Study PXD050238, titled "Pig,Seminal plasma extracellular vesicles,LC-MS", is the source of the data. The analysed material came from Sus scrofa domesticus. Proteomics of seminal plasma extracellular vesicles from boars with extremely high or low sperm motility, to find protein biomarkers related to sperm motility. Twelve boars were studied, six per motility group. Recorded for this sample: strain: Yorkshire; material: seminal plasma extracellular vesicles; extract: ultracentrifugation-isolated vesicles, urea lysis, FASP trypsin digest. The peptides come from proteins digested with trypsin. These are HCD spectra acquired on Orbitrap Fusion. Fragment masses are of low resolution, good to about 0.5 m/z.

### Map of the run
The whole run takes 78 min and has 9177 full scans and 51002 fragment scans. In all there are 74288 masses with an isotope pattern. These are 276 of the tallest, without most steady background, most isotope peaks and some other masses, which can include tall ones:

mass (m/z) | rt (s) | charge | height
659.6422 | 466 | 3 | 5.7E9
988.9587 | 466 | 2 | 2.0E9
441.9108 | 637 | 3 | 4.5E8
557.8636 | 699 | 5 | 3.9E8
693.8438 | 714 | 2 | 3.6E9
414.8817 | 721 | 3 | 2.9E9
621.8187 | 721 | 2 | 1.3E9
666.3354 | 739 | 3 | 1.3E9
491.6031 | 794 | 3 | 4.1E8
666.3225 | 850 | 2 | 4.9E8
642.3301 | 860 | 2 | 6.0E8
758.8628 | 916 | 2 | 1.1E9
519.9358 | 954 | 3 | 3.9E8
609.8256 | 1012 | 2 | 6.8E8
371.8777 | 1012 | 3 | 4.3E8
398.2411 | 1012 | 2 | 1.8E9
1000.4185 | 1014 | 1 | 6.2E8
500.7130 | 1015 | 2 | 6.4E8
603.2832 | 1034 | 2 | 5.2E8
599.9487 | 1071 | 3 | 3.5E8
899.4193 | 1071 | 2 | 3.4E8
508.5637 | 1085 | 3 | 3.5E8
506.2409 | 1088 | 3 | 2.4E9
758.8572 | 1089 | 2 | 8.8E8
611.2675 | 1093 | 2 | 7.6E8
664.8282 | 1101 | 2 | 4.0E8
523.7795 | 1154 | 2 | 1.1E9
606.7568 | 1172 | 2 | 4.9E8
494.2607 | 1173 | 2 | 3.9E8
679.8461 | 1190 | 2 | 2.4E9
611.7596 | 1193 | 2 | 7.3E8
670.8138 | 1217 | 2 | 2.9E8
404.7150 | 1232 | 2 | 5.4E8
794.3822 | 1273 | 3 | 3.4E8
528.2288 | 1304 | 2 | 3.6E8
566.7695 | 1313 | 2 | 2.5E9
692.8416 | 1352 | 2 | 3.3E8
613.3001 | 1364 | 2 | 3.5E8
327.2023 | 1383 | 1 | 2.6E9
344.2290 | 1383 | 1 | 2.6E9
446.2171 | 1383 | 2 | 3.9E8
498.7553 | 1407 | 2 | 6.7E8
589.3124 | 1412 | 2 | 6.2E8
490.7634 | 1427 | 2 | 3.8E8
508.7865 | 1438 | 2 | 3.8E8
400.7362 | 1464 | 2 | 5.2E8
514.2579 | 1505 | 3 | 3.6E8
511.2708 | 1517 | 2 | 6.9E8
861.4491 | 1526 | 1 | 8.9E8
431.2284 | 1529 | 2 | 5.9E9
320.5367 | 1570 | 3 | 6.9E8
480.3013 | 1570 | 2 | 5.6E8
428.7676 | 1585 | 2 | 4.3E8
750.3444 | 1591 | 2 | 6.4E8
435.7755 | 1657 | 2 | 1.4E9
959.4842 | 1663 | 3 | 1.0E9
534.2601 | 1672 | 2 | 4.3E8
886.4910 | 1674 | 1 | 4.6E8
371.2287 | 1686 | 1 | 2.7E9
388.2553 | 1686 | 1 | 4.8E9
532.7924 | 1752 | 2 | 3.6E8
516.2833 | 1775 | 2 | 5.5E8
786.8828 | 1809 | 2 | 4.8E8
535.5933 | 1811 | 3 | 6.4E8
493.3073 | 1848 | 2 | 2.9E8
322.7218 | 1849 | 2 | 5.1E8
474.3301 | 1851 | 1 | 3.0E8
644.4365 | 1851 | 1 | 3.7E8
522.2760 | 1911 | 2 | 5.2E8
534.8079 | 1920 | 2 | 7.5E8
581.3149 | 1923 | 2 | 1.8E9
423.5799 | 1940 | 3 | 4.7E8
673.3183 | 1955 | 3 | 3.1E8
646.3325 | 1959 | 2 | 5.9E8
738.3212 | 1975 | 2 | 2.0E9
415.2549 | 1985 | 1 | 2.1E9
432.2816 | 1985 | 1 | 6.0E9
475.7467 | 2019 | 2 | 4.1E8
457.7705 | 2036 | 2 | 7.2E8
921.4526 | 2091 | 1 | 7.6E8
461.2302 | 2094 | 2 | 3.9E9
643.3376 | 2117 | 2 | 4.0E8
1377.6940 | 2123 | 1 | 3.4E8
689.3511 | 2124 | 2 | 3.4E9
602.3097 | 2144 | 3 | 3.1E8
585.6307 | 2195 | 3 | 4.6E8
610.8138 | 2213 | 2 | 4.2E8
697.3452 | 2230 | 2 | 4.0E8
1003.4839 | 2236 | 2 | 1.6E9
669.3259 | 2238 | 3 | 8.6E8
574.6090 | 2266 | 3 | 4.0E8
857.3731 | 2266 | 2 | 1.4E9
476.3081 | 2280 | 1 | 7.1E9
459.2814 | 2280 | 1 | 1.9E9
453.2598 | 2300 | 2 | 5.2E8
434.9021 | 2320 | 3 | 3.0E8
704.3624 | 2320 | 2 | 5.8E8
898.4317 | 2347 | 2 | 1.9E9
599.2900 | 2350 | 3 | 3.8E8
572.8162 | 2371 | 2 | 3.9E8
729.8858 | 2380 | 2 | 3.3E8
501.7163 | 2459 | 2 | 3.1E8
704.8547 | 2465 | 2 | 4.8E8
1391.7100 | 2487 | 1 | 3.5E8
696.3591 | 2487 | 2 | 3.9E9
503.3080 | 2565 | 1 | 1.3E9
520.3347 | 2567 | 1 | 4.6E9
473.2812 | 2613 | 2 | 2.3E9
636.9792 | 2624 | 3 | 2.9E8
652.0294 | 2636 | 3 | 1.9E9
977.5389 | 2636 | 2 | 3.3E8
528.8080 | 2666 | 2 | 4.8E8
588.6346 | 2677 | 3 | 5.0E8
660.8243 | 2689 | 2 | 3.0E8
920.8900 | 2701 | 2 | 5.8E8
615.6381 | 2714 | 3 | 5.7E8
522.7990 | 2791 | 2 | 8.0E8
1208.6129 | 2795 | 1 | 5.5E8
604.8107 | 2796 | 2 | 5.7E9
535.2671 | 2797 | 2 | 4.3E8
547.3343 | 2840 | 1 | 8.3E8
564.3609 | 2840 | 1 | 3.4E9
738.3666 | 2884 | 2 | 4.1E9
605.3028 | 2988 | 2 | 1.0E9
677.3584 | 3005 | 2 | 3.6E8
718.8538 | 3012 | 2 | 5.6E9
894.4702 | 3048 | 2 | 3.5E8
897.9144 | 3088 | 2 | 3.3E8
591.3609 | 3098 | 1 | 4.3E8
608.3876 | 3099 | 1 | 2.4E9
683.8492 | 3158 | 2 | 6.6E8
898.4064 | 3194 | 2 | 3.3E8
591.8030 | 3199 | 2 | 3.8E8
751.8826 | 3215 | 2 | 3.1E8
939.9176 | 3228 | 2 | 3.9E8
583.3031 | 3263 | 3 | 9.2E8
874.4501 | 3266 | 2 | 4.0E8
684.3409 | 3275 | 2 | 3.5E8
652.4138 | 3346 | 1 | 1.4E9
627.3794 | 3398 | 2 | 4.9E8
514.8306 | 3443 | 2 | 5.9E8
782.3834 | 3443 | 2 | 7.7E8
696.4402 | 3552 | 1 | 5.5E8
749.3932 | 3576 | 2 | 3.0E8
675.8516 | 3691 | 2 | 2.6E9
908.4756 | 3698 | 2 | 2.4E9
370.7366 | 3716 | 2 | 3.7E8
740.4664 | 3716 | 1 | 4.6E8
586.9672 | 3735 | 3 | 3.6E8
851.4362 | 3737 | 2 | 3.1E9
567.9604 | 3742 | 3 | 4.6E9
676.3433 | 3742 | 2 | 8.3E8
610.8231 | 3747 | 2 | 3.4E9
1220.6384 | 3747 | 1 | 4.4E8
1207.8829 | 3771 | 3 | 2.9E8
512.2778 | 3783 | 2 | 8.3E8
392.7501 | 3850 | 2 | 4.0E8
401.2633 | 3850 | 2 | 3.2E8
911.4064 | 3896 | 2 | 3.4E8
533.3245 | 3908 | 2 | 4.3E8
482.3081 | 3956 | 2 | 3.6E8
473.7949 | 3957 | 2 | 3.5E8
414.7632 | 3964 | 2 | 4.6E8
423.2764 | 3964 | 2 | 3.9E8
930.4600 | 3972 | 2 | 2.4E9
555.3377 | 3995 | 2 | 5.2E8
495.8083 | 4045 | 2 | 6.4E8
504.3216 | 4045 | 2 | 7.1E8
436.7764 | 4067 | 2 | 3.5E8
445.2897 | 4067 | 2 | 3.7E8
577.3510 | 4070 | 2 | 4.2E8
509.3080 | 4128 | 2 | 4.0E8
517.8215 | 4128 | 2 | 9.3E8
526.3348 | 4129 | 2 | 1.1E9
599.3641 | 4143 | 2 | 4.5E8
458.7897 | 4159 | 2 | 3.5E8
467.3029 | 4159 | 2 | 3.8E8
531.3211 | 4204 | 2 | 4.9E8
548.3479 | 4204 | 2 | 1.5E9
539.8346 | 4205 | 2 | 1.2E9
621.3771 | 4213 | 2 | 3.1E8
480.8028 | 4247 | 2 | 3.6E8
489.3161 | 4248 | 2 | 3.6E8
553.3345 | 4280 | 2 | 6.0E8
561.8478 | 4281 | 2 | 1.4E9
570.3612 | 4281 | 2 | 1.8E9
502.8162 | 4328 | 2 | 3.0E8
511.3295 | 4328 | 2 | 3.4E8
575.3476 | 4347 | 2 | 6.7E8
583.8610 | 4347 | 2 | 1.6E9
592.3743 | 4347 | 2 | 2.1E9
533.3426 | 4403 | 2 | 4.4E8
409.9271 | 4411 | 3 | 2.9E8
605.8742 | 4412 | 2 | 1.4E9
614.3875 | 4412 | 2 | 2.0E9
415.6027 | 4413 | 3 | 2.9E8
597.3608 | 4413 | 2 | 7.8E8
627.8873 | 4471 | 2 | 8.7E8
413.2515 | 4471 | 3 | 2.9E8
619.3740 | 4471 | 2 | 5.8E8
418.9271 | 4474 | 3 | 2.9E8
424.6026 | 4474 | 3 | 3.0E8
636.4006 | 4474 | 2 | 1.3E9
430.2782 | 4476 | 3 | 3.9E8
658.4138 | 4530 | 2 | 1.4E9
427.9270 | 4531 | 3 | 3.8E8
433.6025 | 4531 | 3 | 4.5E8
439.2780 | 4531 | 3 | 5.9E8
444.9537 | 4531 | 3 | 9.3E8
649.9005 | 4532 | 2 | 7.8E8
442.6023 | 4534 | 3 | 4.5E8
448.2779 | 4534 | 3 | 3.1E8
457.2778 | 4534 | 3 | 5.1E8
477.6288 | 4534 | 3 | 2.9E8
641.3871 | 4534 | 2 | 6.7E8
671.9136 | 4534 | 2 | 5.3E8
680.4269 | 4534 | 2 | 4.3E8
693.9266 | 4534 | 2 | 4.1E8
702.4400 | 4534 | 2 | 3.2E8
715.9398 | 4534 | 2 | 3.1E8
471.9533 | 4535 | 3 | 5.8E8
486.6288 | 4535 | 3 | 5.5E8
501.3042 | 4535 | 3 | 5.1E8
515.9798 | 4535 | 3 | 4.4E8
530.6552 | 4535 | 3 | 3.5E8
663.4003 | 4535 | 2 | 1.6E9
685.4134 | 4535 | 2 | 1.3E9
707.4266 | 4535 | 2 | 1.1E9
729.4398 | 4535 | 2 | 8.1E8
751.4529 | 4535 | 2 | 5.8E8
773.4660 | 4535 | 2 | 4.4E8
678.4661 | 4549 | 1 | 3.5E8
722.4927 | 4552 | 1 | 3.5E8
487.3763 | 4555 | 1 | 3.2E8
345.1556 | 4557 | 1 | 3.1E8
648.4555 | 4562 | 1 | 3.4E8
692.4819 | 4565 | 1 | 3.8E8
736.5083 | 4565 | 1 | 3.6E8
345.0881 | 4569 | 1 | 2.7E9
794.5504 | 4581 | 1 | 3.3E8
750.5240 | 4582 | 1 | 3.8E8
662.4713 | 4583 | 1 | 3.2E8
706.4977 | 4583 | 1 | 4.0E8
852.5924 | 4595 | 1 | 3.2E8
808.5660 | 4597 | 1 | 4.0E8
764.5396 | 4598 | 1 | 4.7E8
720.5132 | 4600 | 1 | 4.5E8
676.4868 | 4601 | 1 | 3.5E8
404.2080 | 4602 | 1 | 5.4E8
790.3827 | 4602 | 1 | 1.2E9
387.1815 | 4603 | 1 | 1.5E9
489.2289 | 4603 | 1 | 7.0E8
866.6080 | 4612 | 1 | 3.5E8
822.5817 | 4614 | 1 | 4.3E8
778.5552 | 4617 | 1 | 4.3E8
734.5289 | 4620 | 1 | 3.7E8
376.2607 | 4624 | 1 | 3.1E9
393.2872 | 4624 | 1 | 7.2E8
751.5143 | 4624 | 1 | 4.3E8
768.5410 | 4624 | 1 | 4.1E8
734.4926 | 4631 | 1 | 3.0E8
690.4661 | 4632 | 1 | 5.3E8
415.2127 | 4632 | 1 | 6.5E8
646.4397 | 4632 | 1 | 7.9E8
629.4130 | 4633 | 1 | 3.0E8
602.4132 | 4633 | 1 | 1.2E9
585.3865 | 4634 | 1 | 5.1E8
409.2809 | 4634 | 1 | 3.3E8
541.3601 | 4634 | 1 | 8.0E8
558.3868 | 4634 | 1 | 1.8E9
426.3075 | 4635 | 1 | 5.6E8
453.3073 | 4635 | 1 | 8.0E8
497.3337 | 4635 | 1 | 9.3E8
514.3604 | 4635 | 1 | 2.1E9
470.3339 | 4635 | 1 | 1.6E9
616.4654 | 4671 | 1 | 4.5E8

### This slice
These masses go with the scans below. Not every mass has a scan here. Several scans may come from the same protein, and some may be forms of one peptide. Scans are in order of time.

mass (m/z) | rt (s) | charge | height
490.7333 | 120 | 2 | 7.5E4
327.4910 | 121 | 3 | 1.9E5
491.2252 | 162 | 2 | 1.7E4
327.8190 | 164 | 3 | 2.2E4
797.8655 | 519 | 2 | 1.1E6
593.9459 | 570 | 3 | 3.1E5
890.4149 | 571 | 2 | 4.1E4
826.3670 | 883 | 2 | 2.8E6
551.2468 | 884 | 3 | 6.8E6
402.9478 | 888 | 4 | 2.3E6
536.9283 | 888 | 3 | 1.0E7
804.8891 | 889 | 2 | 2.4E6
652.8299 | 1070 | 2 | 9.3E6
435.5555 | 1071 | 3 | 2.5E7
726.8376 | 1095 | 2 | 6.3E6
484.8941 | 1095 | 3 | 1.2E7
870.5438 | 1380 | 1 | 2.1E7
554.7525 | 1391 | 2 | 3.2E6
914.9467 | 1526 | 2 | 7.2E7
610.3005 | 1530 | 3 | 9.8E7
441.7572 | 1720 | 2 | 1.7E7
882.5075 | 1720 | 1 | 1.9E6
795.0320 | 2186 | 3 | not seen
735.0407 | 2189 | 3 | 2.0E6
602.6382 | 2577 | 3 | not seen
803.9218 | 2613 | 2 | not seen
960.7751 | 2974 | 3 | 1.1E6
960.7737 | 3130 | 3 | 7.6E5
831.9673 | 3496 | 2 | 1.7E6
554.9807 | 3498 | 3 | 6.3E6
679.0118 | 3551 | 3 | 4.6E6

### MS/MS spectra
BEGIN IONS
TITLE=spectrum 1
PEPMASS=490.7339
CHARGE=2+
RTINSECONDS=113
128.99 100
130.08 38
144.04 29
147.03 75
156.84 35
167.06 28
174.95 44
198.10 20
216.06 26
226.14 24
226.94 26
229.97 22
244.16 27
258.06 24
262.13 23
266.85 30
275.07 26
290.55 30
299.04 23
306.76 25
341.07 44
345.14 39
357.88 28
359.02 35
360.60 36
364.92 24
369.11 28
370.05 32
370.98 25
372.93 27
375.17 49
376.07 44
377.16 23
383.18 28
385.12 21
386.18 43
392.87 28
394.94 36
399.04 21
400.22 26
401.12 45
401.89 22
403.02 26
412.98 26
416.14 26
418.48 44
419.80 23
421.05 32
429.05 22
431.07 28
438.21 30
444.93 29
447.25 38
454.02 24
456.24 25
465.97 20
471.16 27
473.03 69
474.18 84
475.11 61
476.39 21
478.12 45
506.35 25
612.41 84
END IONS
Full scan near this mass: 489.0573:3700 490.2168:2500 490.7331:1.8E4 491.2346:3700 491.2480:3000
Peak labels: y2 (262.13); y5 (612.41); y5++ (306.76); y6++ (375.17); y8++ (447.25); b2 (174.95); b4 (369.11); y1-H2O (128.99); y1 or a2 (147.03)
Sequence: SSGHHVNDK
Confidence: near certain
Source protein: Basigin (BSG, A0A0B8RT65)

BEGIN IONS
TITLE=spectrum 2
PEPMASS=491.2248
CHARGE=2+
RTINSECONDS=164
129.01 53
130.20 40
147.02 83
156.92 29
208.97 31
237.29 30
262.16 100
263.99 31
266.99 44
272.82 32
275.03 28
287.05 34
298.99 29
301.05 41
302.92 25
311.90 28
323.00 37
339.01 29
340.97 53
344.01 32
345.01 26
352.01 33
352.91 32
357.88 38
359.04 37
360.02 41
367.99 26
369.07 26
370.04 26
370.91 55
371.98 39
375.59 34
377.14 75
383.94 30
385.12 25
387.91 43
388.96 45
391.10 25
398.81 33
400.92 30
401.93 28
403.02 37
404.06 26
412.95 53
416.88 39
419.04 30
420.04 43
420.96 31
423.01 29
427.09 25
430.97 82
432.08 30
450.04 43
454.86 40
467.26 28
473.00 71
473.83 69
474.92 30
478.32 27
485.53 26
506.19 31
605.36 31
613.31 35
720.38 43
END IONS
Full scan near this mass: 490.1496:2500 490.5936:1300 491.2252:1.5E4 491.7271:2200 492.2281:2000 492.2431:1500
Peak labels: y2 (262.16); y3 (377.14); y5 (613.31); b4 (369.07); b5 (506.19); b6 (605.36); b7 (720.38); b2-H2O (156.92); y1 or a2 (147.02)
Sequence: SSGHHVN[Deamidated]DK
Confidence: near certain
Source protein: Basigin (BSG, A0A0B8RT65)

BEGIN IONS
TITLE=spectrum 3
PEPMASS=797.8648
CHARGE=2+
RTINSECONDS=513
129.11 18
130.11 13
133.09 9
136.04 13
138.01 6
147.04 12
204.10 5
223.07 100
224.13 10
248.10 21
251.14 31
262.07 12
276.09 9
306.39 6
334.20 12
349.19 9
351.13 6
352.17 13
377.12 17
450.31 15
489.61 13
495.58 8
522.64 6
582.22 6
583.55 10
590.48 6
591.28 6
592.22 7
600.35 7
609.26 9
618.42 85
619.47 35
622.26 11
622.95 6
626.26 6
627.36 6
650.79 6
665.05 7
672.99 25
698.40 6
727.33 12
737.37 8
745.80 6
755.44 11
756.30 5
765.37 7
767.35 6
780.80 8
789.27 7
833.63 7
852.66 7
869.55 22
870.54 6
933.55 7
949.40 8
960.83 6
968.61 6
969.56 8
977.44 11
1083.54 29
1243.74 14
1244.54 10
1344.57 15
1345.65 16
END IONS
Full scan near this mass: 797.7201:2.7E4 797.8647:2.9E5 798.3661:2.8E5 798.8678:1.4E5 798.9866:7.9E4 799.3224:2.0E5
Peak labels: y1 (147.04); y2 (248.10); y3 (349.19); y4 (450.31); y6 (618.42); y7 (755.44); y8 (869.55); y9 (968.61); y10 (1083.54); y11 (1243.74); y11++ (622.26); y12 (1344.57); y12++ (672.99); b2 (251.14); b3 (352.17); b5 (627.36); b8 (977.44); y1-H2O (129.11); y6-H2O (600.35); y7-H2O (737.37); b3-H2O (334.20); b5-H2O (609.26); a2 (223.07); a6 (698.40); a8 (949.40); Y immonium (136.04); y6 isotope (619.47); y7 isotope (756.30); y8 isotope (870.54)
Sequence: SYTC[Carbamidomethyl]N[Deamidated]VNHPATTTK
Confidence: likely
Other contenders: SYTC[Carbamidomethyl]NVN[Deamidated]HPATTTK [long shot]
Same sequence; the site is what is uncertain.
Source protein: a variant or close relative of IgG heavy chain (IGHG, L8B0R9)

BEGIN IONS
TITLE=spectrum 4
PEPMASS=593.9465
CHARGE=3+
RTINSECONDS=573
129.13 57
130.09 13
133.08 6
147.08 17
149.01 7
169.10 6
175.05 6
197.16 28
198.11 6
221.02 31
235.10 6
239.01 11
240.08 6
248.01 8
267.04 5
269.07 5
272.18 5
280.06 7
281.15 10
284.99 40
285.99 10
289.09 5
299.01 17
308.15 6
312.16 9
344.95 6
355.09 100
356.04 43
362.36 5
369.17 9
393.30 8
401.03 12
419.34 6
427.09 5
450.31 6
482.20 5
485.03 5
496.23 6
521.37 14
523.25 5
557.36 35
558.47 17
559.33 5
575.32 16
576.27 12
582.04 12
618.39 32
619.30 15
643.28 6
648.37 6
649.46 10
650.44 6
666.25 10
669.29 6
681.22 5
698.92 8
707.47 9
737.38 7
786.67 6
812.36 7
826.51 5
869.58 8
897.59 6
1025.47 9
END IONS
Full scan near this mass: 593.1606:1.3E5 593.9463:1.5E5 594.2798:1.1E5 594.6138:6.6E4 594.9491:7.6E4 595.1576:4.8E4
Peak labels: y1 (147.08); y4 (450.31); y5 (521.37); y6 (618.39); y8 (869.58); y9++ (485.03); y14++ (826.51); b2 (289.09); b6 (812.36); b8 (1025.47); b9++ (582.04); b11++ (666.25); y1-H2O (129.13); b2-NH3 (272.18); b12-H2O++ (707.47); y6 isotope (619.30)
Sequence: KC[Carbamidomethyl]FTC[Carbamidomethyl]N[Deamidated]VNHPATTTK
Confidence: very likely
Source protein: IgG heavy chain (IGHG, L8B0R9)

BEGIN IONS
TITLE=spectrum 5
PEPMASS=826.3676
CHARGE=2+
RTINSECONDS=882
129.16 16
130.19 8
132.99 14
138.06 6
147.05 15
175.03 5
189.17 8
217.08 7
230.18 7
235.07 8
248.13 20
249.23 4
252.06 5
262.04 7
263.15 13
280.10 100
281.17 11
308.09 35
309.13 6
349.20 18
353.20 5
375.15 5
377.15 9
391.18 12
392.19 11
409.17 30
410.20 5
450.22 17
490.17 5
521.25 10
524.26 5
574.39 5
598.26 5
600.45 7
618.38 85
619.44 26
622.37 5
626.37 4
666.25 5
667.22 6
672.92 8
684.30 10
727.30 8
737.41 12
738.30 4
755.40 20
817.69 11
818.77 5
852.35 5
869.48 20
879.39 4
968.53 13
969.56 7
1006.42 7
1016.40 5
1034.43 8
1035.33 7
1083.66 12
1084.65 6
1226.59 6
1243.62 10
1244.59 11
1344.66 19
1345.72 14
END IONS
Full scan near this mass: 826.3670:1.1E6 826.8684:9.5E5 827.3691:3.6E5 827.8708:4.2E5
Against scan 4, the neutral mass is about 128.10 Da lighter. Recurring here: scan 4's y1, y4, y5, y6 and y8. Shifted by that mass: scan 4's b6 to 684.30 (b5 here).
Peak labels: y1 (147.05); y2 (248.13); y3 (349.20); y4 (450.22); y5 (521.25); y6 (618.38); y7 (755.40); y8 (869.48); y9 (968.53); y10 (1083.66); y11 (1243.62); y11++ (622.37); y12 (1344.66); y12++ (672.92); b2 (308.09); b3 (409.17); b5 (684.30); b8 (1034.43); y1-H2O (129.16); y2-H2O (230.18); y6-H2O (600.45); y8-NH3 (852.35); y11-NH3 (1226.59); b3-H2O (391.18); b5-H2O (666.25); b5-NH3 (667.22); b7-H2O (879.39); b8-H2O (1016.40); a1 (132.99); a2 (280.10); a8 (1006.42); y7-H2O or y13-H2O++ (737.41); parent-H2O++ (817.69); b3 isotope (410.20); y6 isotope (619.44); y9 isotope (969.56); b8 isotope (1035.33); y10 isotope (1084.65); y12 isotope (1345.72)
Sequence: C[Carbamidomethyl]FTC[Carbamidomethyl]N[Deamidated]VNHPATTTK
Confidence: near certain
Source protein: IgG heavy chain (IGHG, L8B0R9)

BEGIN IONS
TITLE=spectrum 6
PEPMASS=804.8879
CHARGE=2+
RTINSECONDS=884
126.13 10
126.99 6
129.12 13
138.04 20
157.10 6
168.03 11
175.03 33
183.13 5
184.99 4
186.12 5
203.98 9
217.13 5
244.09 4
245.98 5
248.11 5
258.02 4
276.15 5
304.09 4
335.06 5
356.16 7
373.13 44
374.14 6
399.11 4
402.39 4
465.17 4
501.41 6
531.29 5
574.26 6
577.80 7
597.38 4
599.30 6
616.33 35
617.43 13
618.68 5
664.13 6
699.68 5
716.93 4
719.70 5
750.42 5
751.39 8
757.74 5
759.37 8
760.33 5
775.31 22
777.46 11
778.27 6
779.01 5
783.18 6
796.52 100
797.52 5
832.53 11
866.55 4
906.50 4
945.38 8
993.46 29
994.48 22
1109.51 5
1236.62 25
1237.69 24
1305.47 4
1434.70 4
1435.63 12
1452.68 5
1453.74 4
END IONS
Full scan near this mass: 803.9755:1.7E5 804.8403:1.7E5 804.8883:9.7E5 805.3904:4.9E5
Peak labels: y1 (175.03); y2 (304.09); y5 (664.13); y6 (777.46); y7 (906.50); y8 (993.46); y10 (1236.62); y12 (1452.68); b2 (258.02); b3 (373.13); b4 (501.41); b5 (616.33); b7 (832.53); b8 (945.38); b11 (1305.47); y1-H2O (157.10); y3-H2O (399.11); y6-H2O (759.37); y12-NH3 (1435.63); b3-NH3 (356.16); b5-NH3 (599.30); a1 (129.12); b3 isotope (374.14); b5 isotope (617.43); y6 isotope (778.27); y8 isotope (994.48); y10 isotope (1237.69); y12 isotope (1453.74)
Sequence: RTDKDSEISC[Carbamidomethyl]LER
Confidence: near certain
Source protein: Epithelial cell adhesion molecule (TACSTD1, Q75QW1)

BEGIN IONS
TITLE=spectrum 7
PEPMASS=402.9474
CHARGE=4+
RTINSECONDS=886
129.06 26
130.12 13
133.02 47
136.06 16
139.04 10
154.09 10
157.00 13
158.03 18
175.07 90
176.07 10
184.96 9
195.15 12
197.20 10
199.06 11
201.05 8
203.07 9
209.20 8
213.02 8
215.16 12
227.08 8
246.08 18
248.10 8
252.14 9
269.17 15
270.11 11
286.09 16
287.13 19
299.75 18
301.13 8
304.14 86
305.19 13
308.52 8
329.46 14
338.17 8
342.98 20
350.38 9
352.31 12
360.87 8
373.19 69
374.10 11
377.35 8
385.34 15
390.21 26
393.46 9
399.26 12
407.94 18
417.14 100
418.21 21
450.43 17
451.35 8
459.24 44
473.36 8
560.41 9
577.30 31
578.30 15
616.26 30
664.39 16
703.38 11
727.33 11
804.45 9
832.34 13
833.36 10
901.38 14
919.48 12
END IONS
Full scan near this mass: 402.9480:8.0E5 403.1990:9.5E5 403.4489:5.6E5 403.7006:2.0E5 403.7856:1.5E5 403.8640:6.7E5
Same neutral mass as scan 6, in a different charge state and at about the same time. The peaks in common include scan 6's b3, b5, b7, y1, y2 and y5.
Peak labels: y1 (175.07); y2 (304.14); y3 (417.14); y3++ (209.20); y4 (577.30); y5 (664.39); y12++ (727.33); b3 (373.19); b5 (616.26); b6 (703.38); b6++ (352.31); b7 (832.34); y1-NH3 (158.03); y2-H2O (286.09); y2-NH3 (287.13); y3-H2O (399.26); a1 (129.06); b3 isotope (374.10); y3 isotope (418.21); y4 isotope (578.30)
Sequence: RTDKDSEISC[Carbamidomethyl]LER
Confidence: near certain
Source protein: Epithelial cell adhesion molecule (TACSTD1, Q75QW1)

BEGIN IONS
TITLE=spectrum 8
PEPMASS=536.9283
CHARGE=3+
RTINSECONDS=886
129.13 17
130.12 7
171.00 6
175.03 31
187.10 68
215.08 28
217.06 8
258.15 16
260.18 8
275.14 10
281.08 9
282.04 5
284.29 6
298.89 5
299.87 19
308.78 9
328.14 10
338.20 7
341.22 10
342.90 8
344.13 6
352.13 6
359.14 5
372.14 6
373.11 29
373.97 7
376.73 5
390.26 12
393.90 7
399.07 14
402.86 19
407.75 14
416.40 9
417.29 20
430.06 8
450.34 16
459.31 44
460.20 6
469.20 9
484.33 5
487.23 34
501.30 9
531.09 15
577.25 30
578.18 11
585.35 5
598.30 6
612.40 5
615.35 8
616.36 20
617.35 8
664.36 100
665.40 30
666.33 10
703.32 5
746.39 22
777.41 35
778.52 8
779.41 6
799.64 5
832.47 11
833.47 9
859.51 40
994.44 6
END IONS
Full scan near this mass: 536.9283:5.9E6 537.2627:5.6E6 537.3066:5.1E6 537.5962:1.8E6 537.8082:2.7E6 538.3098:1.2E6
The same neutral mass as scan 6, in a different charge state and at about the same time. Shared peaks include scan 6's b2, b3, b4, b5, b7, y1, y5 and y6.
Peak labels: y1 (175.03); y3 (417.29); y4 (577.25); y5 (664.36); y6 (777.41); b2 (258.15); b3 (373.11); b3++ (187.10); b4 (501.30); b5 (616.36); b5++ (308.78); b6 (703.32); b6++ (352.13); b7 (832.47); b4-NH3 (484.33); b5-H2O (598.30); b7-H2O++ (407.75); a1 (129.13); parent-H2O+++ (531.09); b3 isotope (373.97); y4 isotope (578.18); b5 isotope (617.35); y5 isotope (665.40); y6 isotope (778.52)
Sequence: RTDKDSEISC[Carbamidomethyl]LER
Confidence: near certain
Source protein: Epithelial cell adhesion molecule (TACSTD1, Q75QW1)

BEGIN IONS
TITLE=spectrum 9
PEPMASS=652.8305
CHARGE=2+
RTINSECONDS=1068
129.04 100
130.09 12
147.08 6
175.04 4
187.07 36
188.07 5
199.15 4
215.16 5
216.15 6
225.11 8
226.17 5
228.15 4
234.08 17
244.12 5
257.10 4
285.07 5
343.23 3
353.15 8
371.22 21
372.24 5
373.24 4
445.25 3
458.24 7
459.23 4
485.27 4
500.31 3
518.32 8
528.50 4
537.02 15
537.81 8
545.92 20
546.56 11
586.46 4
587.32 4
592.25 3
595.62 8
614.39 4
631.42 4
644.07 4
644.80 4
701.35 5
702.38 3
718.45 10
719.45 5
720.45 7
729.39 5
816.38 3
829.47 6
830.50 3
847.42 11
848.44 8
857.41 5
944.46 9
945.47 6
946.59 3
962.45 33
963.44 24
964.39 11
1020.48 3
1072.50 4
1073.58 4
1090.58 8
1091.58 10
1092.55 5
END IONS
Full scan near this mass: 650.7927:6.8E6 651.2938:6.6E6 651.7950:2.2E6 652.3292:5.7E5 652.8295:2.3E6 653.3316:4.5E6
Peak labels: y1 (147.08); y2 (234.08); y3 (371.22); y4 (518.32); y5 (631.42); y6 (718.45); y7 (847.42); y8 (962.45); y9 (1090.58); y9++ (545.92); y10++ (595.62); b2 (215.16); b3 (343.23); b4 (458.24); b5 (587.32); y1-H2O (129.04); y2-H2O (216.15); y3-H2O (353.15); y4-H2O (500.31); y5-NH3 (614.39); y6-NH3 (701.35); y7-H2O (829.47); y8-H2O (944.46); y9-H2O (1072.50); y9-NH3 (1073.58); y9-H2O++ (537.02); a2 (187.07); y3 isotope (372.24); y6 isotope (719.45); y8 isotope (963.44)
Sequence: DVKDESLFHSK
Confidence: near certain
Source protein: Epithelial cell adhesion molecule (TACSTD1, Q75QW1)

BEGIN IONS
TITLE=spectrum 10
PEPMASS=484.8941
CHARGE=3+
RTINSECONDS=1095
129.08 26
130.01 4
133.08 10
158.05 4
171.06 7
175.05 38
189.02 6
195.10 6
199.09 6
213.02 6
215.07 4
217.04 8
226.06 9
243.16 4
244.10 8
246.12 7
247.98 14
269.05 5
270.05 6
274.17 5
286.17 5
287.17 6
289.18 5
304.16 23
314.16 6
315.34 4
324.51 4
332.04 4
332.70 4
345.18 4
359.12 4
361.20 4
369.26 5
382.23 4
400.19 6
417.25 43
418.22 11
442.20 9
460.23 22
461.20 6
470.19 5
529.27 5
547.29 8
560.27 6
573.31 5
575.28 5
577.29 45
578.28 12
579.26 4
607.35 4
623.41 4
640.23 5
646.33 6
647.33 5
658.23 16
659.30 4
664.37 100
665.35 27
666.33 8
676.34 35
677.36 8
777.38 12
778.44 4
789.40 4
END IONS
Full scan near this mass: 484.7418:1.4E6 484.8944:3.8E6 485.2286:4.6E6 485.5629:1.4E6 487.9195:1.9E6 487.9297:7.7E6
Relative to scan 7, the neutral mass is about 156.10 Da lighter. The peaks in common include scan 7's y1, y2, y3, y4 and y5. Moved by the same mass: that scan's b3 to 217.04 (b2 here), b5 to 460.23 (b4 here), b6 to 547.29 (b5 here).
Peak labels: y1 (175.05); y2 (304.16); y3 (417.25); y4 (577.29); y5 (664.37); y6 (777.38); b2 (217.04); b3 (345.18); b4 (460.23); b5 (547.29); b7 (789.40); b10++ (575.28); y1-NH3 (158.05); y2-H2O (286.17); y2-NH3 (287.17); y3-NH3 (400.19); y4-NH3 (560.27); y5-H2O (646.33); b2-H2O (199.09); b4-H2O (442.20); b5-H2O (529.27); b6-H2O (658.23); y11++ or b6 (676.34); y3 isotope (418.22); b4 isotope (461.20); y4 isotope (578.28); y5 isotope (665.35); y6 isotope (778.44)
Sequence: TDKDSEISC[Carbamidomethyl]LER
Confidence: near certain
Source protein: Epithelial cell adhesion molecule (TACSTD1, Q75QW1)

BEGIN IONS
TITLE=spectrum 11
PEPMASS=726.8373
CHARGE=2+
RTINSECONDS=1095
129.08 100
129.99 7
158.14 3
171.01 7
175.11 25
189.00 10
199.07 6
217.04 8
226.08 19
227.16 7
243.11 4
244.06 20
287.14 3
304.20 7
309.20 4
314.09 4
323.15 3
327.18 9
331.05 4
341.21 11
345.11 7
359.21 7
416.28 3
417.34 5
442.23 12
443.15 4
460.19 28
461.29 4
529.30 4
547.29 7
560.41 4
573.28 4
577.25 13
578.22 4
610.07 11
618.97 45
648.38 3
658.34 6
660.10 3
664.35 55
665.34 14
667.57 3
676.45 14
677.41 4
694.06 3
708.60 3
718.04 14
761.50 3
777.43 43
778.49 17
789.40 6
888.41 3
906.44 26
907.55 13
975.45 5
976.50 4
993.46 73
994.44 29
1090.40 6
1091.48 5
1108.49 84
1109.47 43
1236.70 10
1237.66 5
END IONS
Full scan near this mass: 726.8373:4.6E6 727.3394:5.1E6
Same neutral mass as scan 10, at another charge and at about the same time. The peaks in common include that scan's b5, b7, y1, y2, y3, y4, y5 and y6.
Peak labels: y1 (175.11); y2 (304.20); y3 (417.34); y4 (577.25); y5 (664.35); y6 (777.43); y7 (906.44); y8 (993.46); y9 (1108.49); y10 (1236.70); y10++ (618.97); y11++ (676.45); b2 (217.04); b3 (345.11); b4 (460.19); b5 (547.29); b7 (789.40); y1-NH3 (158.14); y2-NH3 (287.14); y7-H2O (888.41); y8-H2O (975.45); y9-H2O (1090.40); b2-H2O (199.07); b3-H2O (327.18); b4-H2O (442.23); b5-H2O (529.30); b6-H2O (658.34); a2 (189.00); a6 (648.38); parent-H2O++ (718.04); b4 isotope (461.29); y4 isotope (578.22); y5 isotope (665.34); y6 isotope (778.49); y7 isotope (907.55); y8 isotope (994.44); y9 isotope (1109.47); y10 isotope (1237.66)
Sequence: TDKDSEISC[Carbamidomethyl]LER
Confidence: near certain
Source protein: Epithelial cell adhesion molecule (TACSTD1, Q75QW1)

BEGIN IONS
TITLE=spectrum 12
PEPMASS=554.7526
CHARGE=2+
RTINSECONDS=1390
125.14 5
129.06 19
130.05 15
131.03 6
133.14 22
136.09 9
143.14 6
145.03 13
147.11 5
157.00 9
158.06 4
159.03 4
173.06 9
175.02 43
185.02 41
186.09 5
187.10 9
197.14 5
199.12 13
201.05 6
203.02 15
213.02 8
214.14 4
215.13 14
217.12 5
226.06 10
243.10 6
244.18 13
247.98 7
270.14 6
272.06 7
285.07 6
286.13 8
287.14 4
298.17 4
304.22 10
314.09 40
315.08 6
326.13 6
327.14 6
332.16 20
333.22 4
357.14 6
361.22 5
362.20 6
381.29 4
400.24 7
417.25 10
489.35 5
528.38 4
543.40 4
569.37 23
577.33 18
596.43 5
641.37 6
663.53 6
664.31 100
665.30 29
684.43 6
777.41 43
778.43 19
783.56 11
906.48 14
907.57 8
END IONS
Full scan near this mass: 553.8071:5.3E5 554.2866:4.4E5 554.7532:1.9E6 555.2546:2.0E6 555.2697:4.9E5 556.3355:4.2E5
Relative to scan 11, this peptide measures about 344.17 Da lighter. Shared peaks include scan 11's y2, y3, y4, y5, y6 and y7. Shifted by that mass: that scan's b5 to 203.02 (b2 here).
Peak labels: y2 (304.22); y3 (417.25); y4 (577.33); y5 (664.31); y6 (777.41); y7 (906.48); b2 (203.02); b3 (332.16); y2-H2O (286.13); y3-NH3 (400.24); b2-H2O (185.02); b3-H2O (314.09); a2 or y1 (175.02); y5 isotope (665.30); y6 isotope (778.43); y7 isotope (907.57)
Sequence: DSEISC[Carbamidomethyl]LER
Confidence: near certain
Source protein: Epithelial cell adhesion molecule (TACSTD1, Q75QW1)

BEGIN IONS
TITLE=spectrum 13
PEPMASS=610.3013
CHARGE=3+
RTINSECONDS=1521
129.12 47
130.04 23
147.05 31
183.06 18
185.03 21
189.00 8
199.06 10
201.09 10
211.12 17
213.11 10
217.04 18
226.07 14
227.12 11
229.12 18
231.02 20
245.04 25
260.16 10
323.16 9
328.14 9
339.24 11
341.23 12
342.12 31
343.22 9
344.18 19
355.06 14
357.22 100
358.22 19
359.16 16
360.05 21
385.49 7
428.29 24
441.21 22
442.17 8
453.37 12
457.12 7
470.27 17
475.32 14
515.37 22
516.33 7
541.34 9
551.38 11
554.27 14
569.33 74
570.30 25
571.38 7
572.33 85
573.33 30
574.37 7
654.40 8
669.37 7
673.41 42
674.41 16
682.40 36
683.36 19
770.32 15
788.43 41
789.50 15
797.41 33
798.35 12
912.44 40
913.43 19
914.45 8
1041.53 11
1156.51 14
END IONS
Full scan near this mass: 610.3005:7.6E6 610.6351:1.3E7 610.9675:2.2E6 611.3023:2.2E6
Peak labels: y1 (147.05); y2 (260.16); y3 (357.22); y4 (428.29); y5 (515.37); y6 (572.33); y7 (673.41); y8 (788.43); b2 (226.07); b3 (341.23); b4 (470.27); b5 (569.33); b6 (682.40); b6++ (342.12); b7 (797.41); b8 (912.44); b8++ (457.12); b9 (1041.53); b10 (1156.51); y1-H2O (129.12); y3-H2O (339.24); b3-H2O (323.16); b5-H2O (551.38); a5 (541.34); a6 (654.40); y3 isotope (358.22); y5 isotope (516.33); b5 isotope (570.30); y6 isotope (573.33); y7 isotope (674.41); b6 isotope (683.36); y8 isotope (789.50); b7 isotope (798.35); b8 isotope (913.43)
Sequence: KPDEVLDDEDTGSAPLK
Confidence: near certain
Source protein: Basigin (BSG, A0A0B8RT65)

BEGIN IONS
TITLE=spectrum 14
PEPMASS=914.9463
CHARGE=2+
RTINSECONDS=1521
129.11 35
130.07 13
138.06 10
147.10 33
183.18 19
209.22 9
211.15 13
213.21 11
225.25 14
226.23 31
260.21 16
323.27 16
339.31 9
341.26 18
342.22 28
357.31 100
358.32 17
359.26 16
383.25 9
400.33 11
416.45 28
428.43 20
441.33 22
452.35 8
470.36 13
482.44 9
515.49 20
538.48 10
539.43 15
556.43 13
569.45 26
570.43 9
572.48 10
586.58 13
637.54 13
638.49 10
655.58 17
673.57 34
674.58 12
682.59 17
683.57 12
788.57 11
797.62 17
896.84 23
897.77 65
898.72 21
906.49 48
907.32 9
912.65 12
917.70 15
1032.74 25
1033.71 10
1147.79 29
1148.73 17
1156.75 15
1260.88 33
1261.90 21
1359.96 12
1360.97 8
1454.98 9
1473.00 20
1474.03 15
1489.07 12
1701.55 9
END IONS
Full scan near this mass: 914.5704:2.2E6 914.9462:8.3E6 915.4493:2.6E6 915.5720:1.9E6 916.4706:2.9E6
Same neutral mass as scan 13, in a different charge state and at about the same time. Shared peaks include that scan's y1, y2, y3, y4, y5, y6, y7 and y8.
Peak labels: y1 (147.10); y2 (260.21); y3 (357.31); y4 (428.43); y5 (515.49); y6 (572.48); y7 (673.57); y8 (788.57); y9 (917.70); y10 (1032.74); y11 (1147.79); y12 (1260.88); y13 (1359.96); y14 (1489.07); b2 (226.23); b3 (341.26); b4 (470.36); b5 (569.45); b6 (682.59); b7 (797.62); b8 (912.65); b10 (1156.75); b14 (1473.00); y1-H2O (129.11); y3-H2O (339.31); y7-H2O (655.58); b2-NH3 (209.22); b3-H2O (323.27); b4-H2O (452.35); y3 isotope (358.32); b5 isotope (570.43); y7 isotope (674.58); y10 isotope (1033.71); y11 isotope (1148.73); y12 isotope (1261.90); y13 isotope (1360.97); b14 isotope (1474.03)
Sequence: KPDEVLDDEDTGSAPLK
Confidence: near certain
Source protein: Basigin (BSG, A0A0B8RT65)

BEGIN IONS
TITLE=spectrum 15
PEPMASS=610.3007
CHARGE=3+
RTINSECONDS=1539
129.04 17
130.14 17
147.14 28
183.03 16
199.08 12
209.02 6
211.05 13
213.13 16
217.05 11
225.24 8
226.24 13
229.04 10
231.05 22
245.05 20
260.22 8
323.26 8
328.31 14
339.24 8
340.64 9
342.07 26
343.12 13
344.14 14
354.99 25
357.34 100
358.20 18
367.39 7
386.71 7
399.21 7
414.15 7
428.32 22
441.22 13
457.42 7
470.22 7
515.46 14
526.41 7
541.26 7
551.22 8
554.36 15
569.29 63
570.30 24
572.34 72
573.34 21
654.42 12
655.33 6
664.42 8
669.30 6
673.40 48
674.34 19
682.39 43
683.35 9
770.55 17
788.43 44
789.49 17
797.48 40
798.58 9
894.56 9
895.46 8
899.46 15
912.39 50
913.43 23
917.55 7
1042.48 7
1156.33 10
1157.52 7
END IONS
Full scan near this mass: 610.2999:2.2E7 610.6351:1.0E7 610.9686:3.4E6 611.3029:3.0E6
Same precursor as scan 13 and at about the same time. Recurring here: that scan's y1, y2, y3, y4, y5, y6, y7 and y8.
Peak labels: y1 (147.14); y2 (260.22); y3 (357.34); y4 (428.32); y5 (515.46); y6 (572.34); y7 (673.40); y8 (788.43); y9 (917.55); b2 (226.24); b4 (470.22); b5 (569.29); b6 (682.39); b7 (797.48); b7++ (399.21); b8 (912.39); y1-H2O (129.04); y1-NH3 (130.14); y3-H2O (339.24); y6-H2O (554.36); y9-H2O (899.46); b3-H2O (323.26); b5-H2O (551.22); b6-H2O (664.42); a5 (541.26); a6 (654.42); y3 isotope (358.20); b5 isotope (570.30); y6 isotope (573.34); y7 isotope (674.34); b6 isotope (683.35); y8 isotope (789.49); b7 isotope (798.58); b8 isotope (913.43)
Sequence: KPDEVLDDEDTGSAPLK
Confidence: near certain
Source protein: Basigin (BSG, A0A0B8RT65)

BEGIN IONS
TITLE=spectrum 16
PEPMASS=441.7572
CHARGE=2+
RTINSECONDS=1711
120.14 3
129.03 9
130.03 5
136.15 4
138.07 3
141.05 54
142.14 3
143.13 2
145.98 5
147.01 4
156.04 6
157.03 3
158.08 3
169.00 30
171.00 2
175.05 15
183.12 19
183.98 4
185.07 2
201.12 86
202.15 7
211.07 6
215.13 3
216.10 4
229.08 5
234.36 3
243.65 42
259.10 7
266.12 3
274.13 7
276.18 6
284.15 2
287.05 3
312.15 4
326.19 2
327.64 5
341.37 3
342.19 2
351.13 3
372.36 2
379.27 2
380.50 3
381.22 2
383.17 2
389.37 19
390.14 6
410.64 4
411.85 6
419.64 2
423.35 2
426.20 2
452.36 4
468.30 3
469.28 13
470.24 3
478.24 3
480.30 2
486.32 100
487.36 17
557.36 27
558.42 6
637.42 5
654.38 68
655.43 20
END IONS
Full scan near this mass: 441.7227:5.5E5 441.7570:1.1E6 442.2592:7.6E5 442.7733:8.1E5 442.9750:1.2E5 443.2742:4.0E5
Peak labels: y1 (175.05); y2 (276.18); y3 (389.37); y4 (486.32); y4++ (243.65); y5 (557.36); y6 (654.38); b2 (229.08); b3 (326.19); y4-H2O (468.30); y4-NH3 (469.28); y6-NH3 (637.42); b2-H2O (211.07); b4-H2O (379.27); a2 (201.12); y4-NH3 isotope (470.24); y4 isotope (487.36); y5 isotope (558.42); y6 isotope (655.43)
Sequence: DLPAPITR
Confidence: near certain
Source protein: IgG heavy chain (IGHG, L8B0R9)

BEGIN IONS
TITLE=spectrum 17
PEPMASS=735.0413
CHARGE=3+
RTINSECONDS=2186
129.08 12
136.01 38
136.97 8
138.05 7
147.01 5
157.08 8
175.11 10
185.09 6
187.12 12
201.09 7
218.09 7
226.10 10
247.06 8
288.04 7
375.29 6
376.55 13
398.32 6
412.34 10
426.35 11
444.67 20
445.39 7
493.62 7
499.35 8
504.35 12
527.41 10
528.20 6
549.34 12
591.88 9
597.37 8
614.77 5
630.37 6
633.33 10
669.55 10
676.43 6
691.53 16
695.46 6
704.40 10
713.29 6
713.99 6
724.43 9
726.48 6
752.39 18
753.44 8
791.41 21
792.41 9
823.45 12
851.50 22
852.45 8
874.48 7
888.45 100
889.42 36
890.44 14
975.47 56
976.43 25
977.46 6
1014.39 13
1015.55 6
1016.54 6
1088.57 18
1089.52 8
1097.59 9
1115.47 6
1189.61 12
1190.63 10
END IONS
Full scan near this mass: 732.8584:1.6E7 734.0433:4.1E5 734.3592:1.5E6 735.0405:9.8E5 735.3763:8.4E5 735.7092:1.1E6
Peak labels: y1 (175.11); y3 (375.29); y4 (504.35); y5 (633.33); y6 (704.40); y7 (791.41); y8 (888.45); y8++ (444.67); y9 (975.47); y10 (1088.57); y11 (1189.61); y13++ (726.48); b4 (398.32); b5 (527.41); b7 (752.39); b8 (851.50); b8++ (426.35); b9 (1014.39); b10 (1115.47); b11++ (614.77); y1-H2O (157.08); b10-H2O (1097.59); b10-H2O++ (549.34); a7 (724.43); a8 (823.45); Y immonium (136.01); b7 isotope (753.44); y7 isotope (792.41); b8 isotope (852.45); y8 isotope (889.42); y9 isotope (976.43); b9 isotope (1015.55); y10 isotope (1089.52); y11 isotope (1190.63)
Sequence: GPSREPQVYTLSPSAEELSR
Confidence: near certain
Source protein: IgG heavy chain (IGHG, L8B0R9)

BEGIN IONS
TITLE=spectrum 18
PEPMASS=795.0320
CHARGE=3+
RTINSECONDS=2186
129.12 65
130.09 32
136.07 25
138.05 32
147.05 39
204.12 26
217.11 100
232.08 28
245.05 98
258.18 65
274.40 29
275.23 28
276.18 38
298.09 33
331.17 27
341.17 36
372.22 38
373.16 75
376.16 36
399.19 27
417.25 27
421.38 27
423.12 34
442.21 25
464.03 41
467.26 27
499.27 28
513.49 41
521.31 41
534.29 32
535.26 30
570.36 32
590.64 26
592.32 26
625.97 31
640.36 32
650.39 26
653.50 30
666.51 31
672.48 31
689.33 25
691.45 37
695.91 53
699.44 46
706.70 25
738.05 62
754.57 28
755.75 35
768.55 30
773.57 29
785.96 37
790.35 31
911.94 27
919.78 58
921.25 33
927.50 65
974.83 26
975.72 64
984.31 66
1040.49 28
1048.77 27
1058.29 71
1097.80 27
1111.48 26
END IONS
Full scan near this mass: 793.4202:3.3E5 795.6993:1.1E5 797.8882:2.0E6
Peak labels: y1 (147.05); y3 (376.16); y6 (790.35); y7 (927.50); y8 (1040.49); y9 (1111.48); y11++ (689.33); y15++ (919.78); y16++ (984.31); b4 (417.25); b12++ (672.48); y1-H2O (129.12); b4-H2O (399.19); Y immonium (136.07)
Sequence: GDPFQC[Carbamidomethyl]AVMHEALHNHYTQK
Confidence: near certain
Source protein: IgG heavy chain (IGHG, L8B0R9)

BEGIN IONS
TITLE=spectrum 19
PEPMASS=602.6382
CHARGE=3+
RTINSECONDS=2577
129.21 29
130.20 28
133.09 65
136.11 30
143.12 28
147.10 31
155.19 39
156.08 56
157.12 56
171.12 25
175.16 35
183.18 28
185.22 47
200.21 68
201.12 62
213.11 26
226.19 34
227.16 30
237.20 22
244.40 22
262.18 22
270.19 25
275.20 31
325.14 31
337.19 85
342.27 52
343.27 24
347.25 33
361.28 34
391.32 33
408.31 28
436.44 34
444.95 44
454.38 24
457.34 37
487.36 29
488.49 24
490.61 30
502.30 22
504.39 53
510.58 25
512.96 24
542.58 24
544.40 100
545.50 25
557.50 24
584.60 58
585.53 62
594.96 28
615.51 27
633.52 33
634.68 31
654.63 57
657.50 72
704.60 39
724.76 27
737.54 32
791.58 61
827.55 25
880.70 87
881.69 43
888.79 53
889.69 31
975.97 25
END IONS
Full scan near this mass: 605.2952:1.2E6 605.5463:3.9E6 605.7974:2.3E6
Relative to scan 17, the neutral mass is about 397.21 Da lighter. Shared peaks include scan 17's y1, y4, y5, y6, y7, y8 and y8++. Shifted by that mass: that scan's b8 to 454.38 (b4 here).
Peak labels: y1 (175.16); y2 (262.18); y4 (504.39); y5 (633.52); y6 (704.60); y7 (791.58); y8 (888.79); y8++ (444.95); b4 (454.38); y2-H2O (244.40); y4-NH3 (487.36); y5-H2O (615.51); Y immonium (136.11); y8 isotope (889.69)
Sequence: EPQVYTLSPSAEELSR
Confidence: near certain
Source protein: IgG heavy chain (IGHG, L8B0R9)

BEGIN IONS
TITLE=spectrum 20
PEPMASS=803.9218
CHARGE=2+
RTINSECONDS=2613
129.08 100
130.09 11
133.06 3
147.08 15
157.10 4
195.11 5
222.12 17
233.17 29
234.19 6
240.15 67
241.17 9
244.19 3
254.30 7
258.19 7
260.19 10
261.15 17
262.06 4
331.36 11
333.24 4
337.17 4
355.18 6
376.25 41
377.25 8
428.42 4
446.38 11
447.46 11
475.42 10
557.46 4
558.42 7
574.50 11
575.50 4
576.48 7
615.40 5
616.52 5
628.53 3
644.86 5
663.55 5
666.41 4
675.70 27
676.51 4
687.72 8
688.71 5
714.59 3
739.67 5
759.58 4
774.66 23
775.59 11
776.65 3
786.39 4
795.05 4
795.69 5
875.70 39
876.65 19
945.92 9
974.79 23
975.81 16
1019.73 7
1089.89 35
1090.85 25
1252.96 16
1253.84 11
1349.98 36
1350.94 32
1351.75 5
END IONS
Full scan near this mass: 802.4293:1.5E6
Peak labels: y1 (147.08); y2 (260.19); y3 (331.36); y4 (446.38); y5 (574.50); y6 (687.72); y7 (774.66); y8 (875.70); y9 (974.79); y10 (1089.89); y11 (1252.96); y12 (1349.98); y12++ (675.70); y13++ (739.67); b2 (258.19); y4-H2O (428.42); y5-NH3 (557.46); b2-H2O (240.15); b5-H2O (615.40); b6-H2O (714.59); parent-H2O++ (795.05); y5 isotope (575.50); y7 isotope (775.59); y8 isotope (876.65); y9 isotope (975.81); y10 isotope (1090.85); y11 isotope (1253.84); y12 isotope (1350.94)
Sequence: EKPYDVTSLQN[Deamidated]ALK
Confidence: very likely
Source protein: Epithelial cell adhesion molecule (TACSTD1, Q75QW1)

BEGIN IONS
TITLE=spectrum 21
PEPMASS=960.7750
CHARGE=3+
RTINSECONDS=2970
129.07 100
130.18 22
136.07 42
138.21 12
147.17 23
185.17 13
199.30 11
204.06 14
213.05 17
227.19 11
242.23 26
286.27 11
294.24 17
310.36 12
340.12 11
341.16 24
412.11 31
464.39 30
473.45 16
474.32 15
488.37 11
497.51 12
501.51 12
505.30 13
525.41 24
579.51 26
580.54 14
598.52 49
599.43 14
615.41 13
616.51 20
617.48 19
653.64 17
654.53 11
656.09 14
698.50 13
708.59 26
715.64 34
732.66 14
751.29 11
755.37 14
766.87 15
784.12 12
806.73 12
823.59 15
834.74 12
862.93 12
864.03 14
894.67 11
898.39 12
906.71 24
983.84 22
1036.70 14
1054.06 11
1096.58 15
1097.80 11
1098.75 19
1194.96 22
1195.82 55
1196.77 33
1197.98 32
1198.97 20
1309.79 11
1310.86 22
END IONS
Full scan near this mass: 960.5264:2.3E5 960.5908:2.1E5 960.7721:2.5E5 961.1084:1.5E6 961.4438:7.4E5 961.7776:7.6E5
Peak labels: y1 (147.17); y2 (294.24); y4 (464.39); y5 (579.51); y6 (708.59); y7 (823.59); y8 (983.84); y9 (1098.75); y10 (1195.82); y10++ (598.52); y11 (1310.86); y11++ (656.09); b2 (242.23); b6 (653.64); b8 (894.67); b15-H2O++ (834.74); Y immonium (136.07); y10 isotope (1196.77)
Sequence: LKPENAIQNNDGLYDPDC[Carbamidomethyl]DEN[Deamidated]GLFK
Confidence: near certain
Source protein: Epithelial cell adhesion molecule (TACSTD1, Q75QW1)

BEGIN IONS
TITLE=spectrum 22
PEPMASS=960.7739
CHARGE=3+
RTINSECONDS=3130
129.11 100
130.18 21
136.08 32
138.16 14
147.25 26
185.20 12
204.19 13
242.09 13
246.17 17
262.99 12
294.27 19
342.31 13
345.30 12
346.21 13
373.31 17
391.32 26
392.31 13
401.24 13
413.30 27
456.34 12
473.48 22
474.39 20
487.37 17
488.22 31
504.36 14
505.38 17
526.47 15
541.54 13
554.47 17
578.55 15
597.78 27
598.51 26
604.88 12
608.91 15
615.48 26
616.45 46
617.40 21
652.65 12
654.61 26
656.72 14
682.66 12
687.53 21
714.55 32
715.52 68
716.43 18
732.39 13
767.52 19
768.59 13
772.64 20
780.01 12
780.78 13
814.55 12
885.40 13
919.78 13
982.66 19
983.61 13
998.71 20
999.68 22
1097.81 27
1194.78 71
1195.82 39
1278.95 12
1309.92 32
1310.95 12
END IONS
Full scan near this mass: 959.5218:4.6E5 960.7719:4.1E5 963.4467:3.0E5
Peak labels: y1 (147.25); y2 (294.27); y5 (578.55); y8 (982.66); y9 (1097.81); y10 (1194.78); y11 (1309.92); b6 (654.61); b7 (767.52); Y immonium (136.08); y8 isotope (983.61); y10 isotope (1195.82); y11 isotope (1310.95)
Sequence: LKPEN[Deamidated]AIQNNDGLYDPDC[Carbamidomethyl]DENGLFK
Confidence: very likely
Source protein: Epithelial cell adhesion molecule (TACSTD1, Q75QW1)

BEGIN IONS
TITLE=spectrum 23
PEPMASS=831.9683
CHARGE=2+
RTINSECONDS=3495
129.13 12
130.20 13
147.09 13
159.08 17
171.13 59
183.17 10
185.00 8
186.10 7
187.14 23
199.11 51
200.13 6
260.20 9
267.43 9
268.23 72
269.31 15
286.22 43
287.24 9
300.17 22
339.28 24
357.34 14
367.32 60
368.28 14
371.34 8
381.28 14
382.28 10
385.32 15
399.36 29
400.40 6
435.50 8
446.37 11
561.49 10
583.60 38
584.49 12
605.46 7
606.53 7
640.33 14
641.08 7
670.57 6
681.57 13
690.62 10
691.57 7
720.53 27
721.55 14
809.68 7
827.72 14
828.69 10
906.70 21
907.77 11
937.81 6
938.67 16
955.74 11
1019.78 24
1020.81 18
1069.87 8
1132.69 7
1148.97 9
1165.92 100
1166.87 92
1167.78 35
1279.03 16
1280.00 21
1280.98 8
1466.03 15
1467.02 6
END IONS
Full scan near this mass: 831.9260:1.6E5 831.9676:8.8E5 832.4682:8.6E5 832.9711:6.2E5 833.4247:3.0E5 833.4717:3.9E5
Peak labels: y1 (147.09); y2 (260.20); y3 (446.37); y4 (561.49); y6 (827.72); y9 (1165.92); y9++ (583.60); b2 (199.11); b3 (286.22); b4 (385.32); y1-H2O (129.13); y1-NH3 (130.20); b3-H2O (268.23); b4-H2O (367.32); a2 (171.13); a4 (357.34); y5 or b7-H2O (690.62); b9-H2O or y7 (955.74); W immonium (159.08); b4-H2O isotope (368.28); y6 isotope (828.69); y9 isotope (1166.87)
Sequence: VVSVLPIQHEDWLK
Confidence: near certain
Source protein: IgG heavy chain (IGHG, L8B0R9)

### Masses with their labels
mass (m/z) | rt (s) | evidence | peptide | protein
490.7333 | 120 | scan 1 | SSGHHVNDK | BSG
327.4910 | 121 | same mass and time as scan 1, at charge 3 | SSGHHVNDK | BSG
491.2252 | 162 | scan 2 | SSGHHVN[Deamidated]DK | BSG
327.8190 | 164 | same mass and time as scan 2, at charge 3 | SSGHHVN[Deamidated]DK | BSG
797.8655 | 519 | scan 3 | SYTC[Carbamidomethyl]N[Deamidated]VNHPATTTK (site uncertain) | a variant or close relative of IGHG
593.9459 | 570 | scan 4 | KC[Carbamidomethyl]FTC[Carbamidomethyl]N[Deamidated]VNHPATTTK | IGHG
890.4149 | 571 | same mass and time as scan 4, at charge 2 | KC[Carbamidomethyl]FTC[Carbamidomethyl]N[Deamidated]VNHPATTTK | IGHG
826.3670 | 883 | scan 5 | C[Carbamidomethyl]FTC[Carbamidomethyl]N[Deamidated]VNHPATTTK | IGHG
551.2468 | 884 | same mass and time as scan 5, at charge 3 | C[Carbamidomethyl]FTC[Carbamidomethyl]N[Deamidated]VNHPATTTK | IGHG
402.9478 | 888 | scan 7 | RTDKDSEISC[Carbamidomethyl]LER | TACSTD1
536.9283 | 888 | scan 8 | RTDKDSEISC[Carbamidomethyl]LER | TACSTD1
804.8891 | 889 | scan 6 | RTDKDSEISC[Carbamidomethyl]LER | TACSTD1
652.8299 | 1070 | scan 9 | DVKDESLFHSK | TACSTD1
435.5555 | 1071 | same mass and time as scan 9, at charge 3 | DVKDESLFHSK | TACSTD1
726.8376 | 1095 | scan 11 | TDKDSEISC[Carbamidomethyl]LER | TACSTD1
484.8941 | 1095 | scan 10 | TDKDSEISC[Carbamidomethyl]LER | TACSTD1
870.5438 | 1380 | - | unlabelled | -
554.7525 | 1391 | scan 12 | DSEISC[Carbamidomethyl]LER | TACSTD1
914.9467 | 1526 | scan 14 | KPDEVLDDEDTGSAPLK | BSG
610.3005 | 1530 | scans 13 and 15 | KPDEVLDDEDTGSAPLK | BSG
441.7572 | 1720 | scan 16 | DLPAPITR | IGHG
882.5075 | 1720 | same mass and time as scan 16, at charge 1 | DLPAPITR | IGHG
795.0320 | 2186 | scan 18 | GDPFQC[Carbamidomethyl]AVMHEALHNHYTQK | IGHG
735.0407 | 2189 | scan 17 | GPSREPQVYTLSPSAEELSR | IGHG
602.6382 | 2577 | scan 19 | EPQVYTLSPSAEELSR | IGHG
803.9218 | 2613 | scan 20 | EKPYDVTSLQN[Deamidated]ALK | TACSTD1
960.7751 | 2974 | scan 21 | LKPENAIQNNDGLYDPDC[Carbamidomethyl]DEN[Deamidated]GLFK | TACSTD1
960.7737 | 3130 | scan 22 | LKPEN[Deamidated]AIQNNDGLYDPDC[Carbamidomethyl]DENGLFK | TACSTD1
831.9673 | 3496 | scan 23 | VVSVLPIQHEDWLK | IGHG
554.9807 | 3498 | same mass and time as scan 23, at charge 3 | VVSVLPIQHEDWLK | IGHG
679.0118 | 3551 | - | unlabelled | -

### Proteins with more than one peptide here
- Scans 1, 2, 13, 14 and 15: 2 peptides of Basigin (BSG, A0A0B8RT65). These scans cover residues 234-259 of its 269 residues.
- Scans 3, 4, 5, 16, 17, 18, 19 and 23: 8 peptides of IgG heavy chain (IGHG, L8B0R9) or of its close relatives.
- Scans 6, 7, 8, 9, 10, 11, 12, 20, 21 and 22: 6 peptides of Epithelial cell adhesion molecule (TACSTD1, Q75QW1). These scans cover residues 82-106, 126-138, 154-167 and 219-229 of its 314 residues.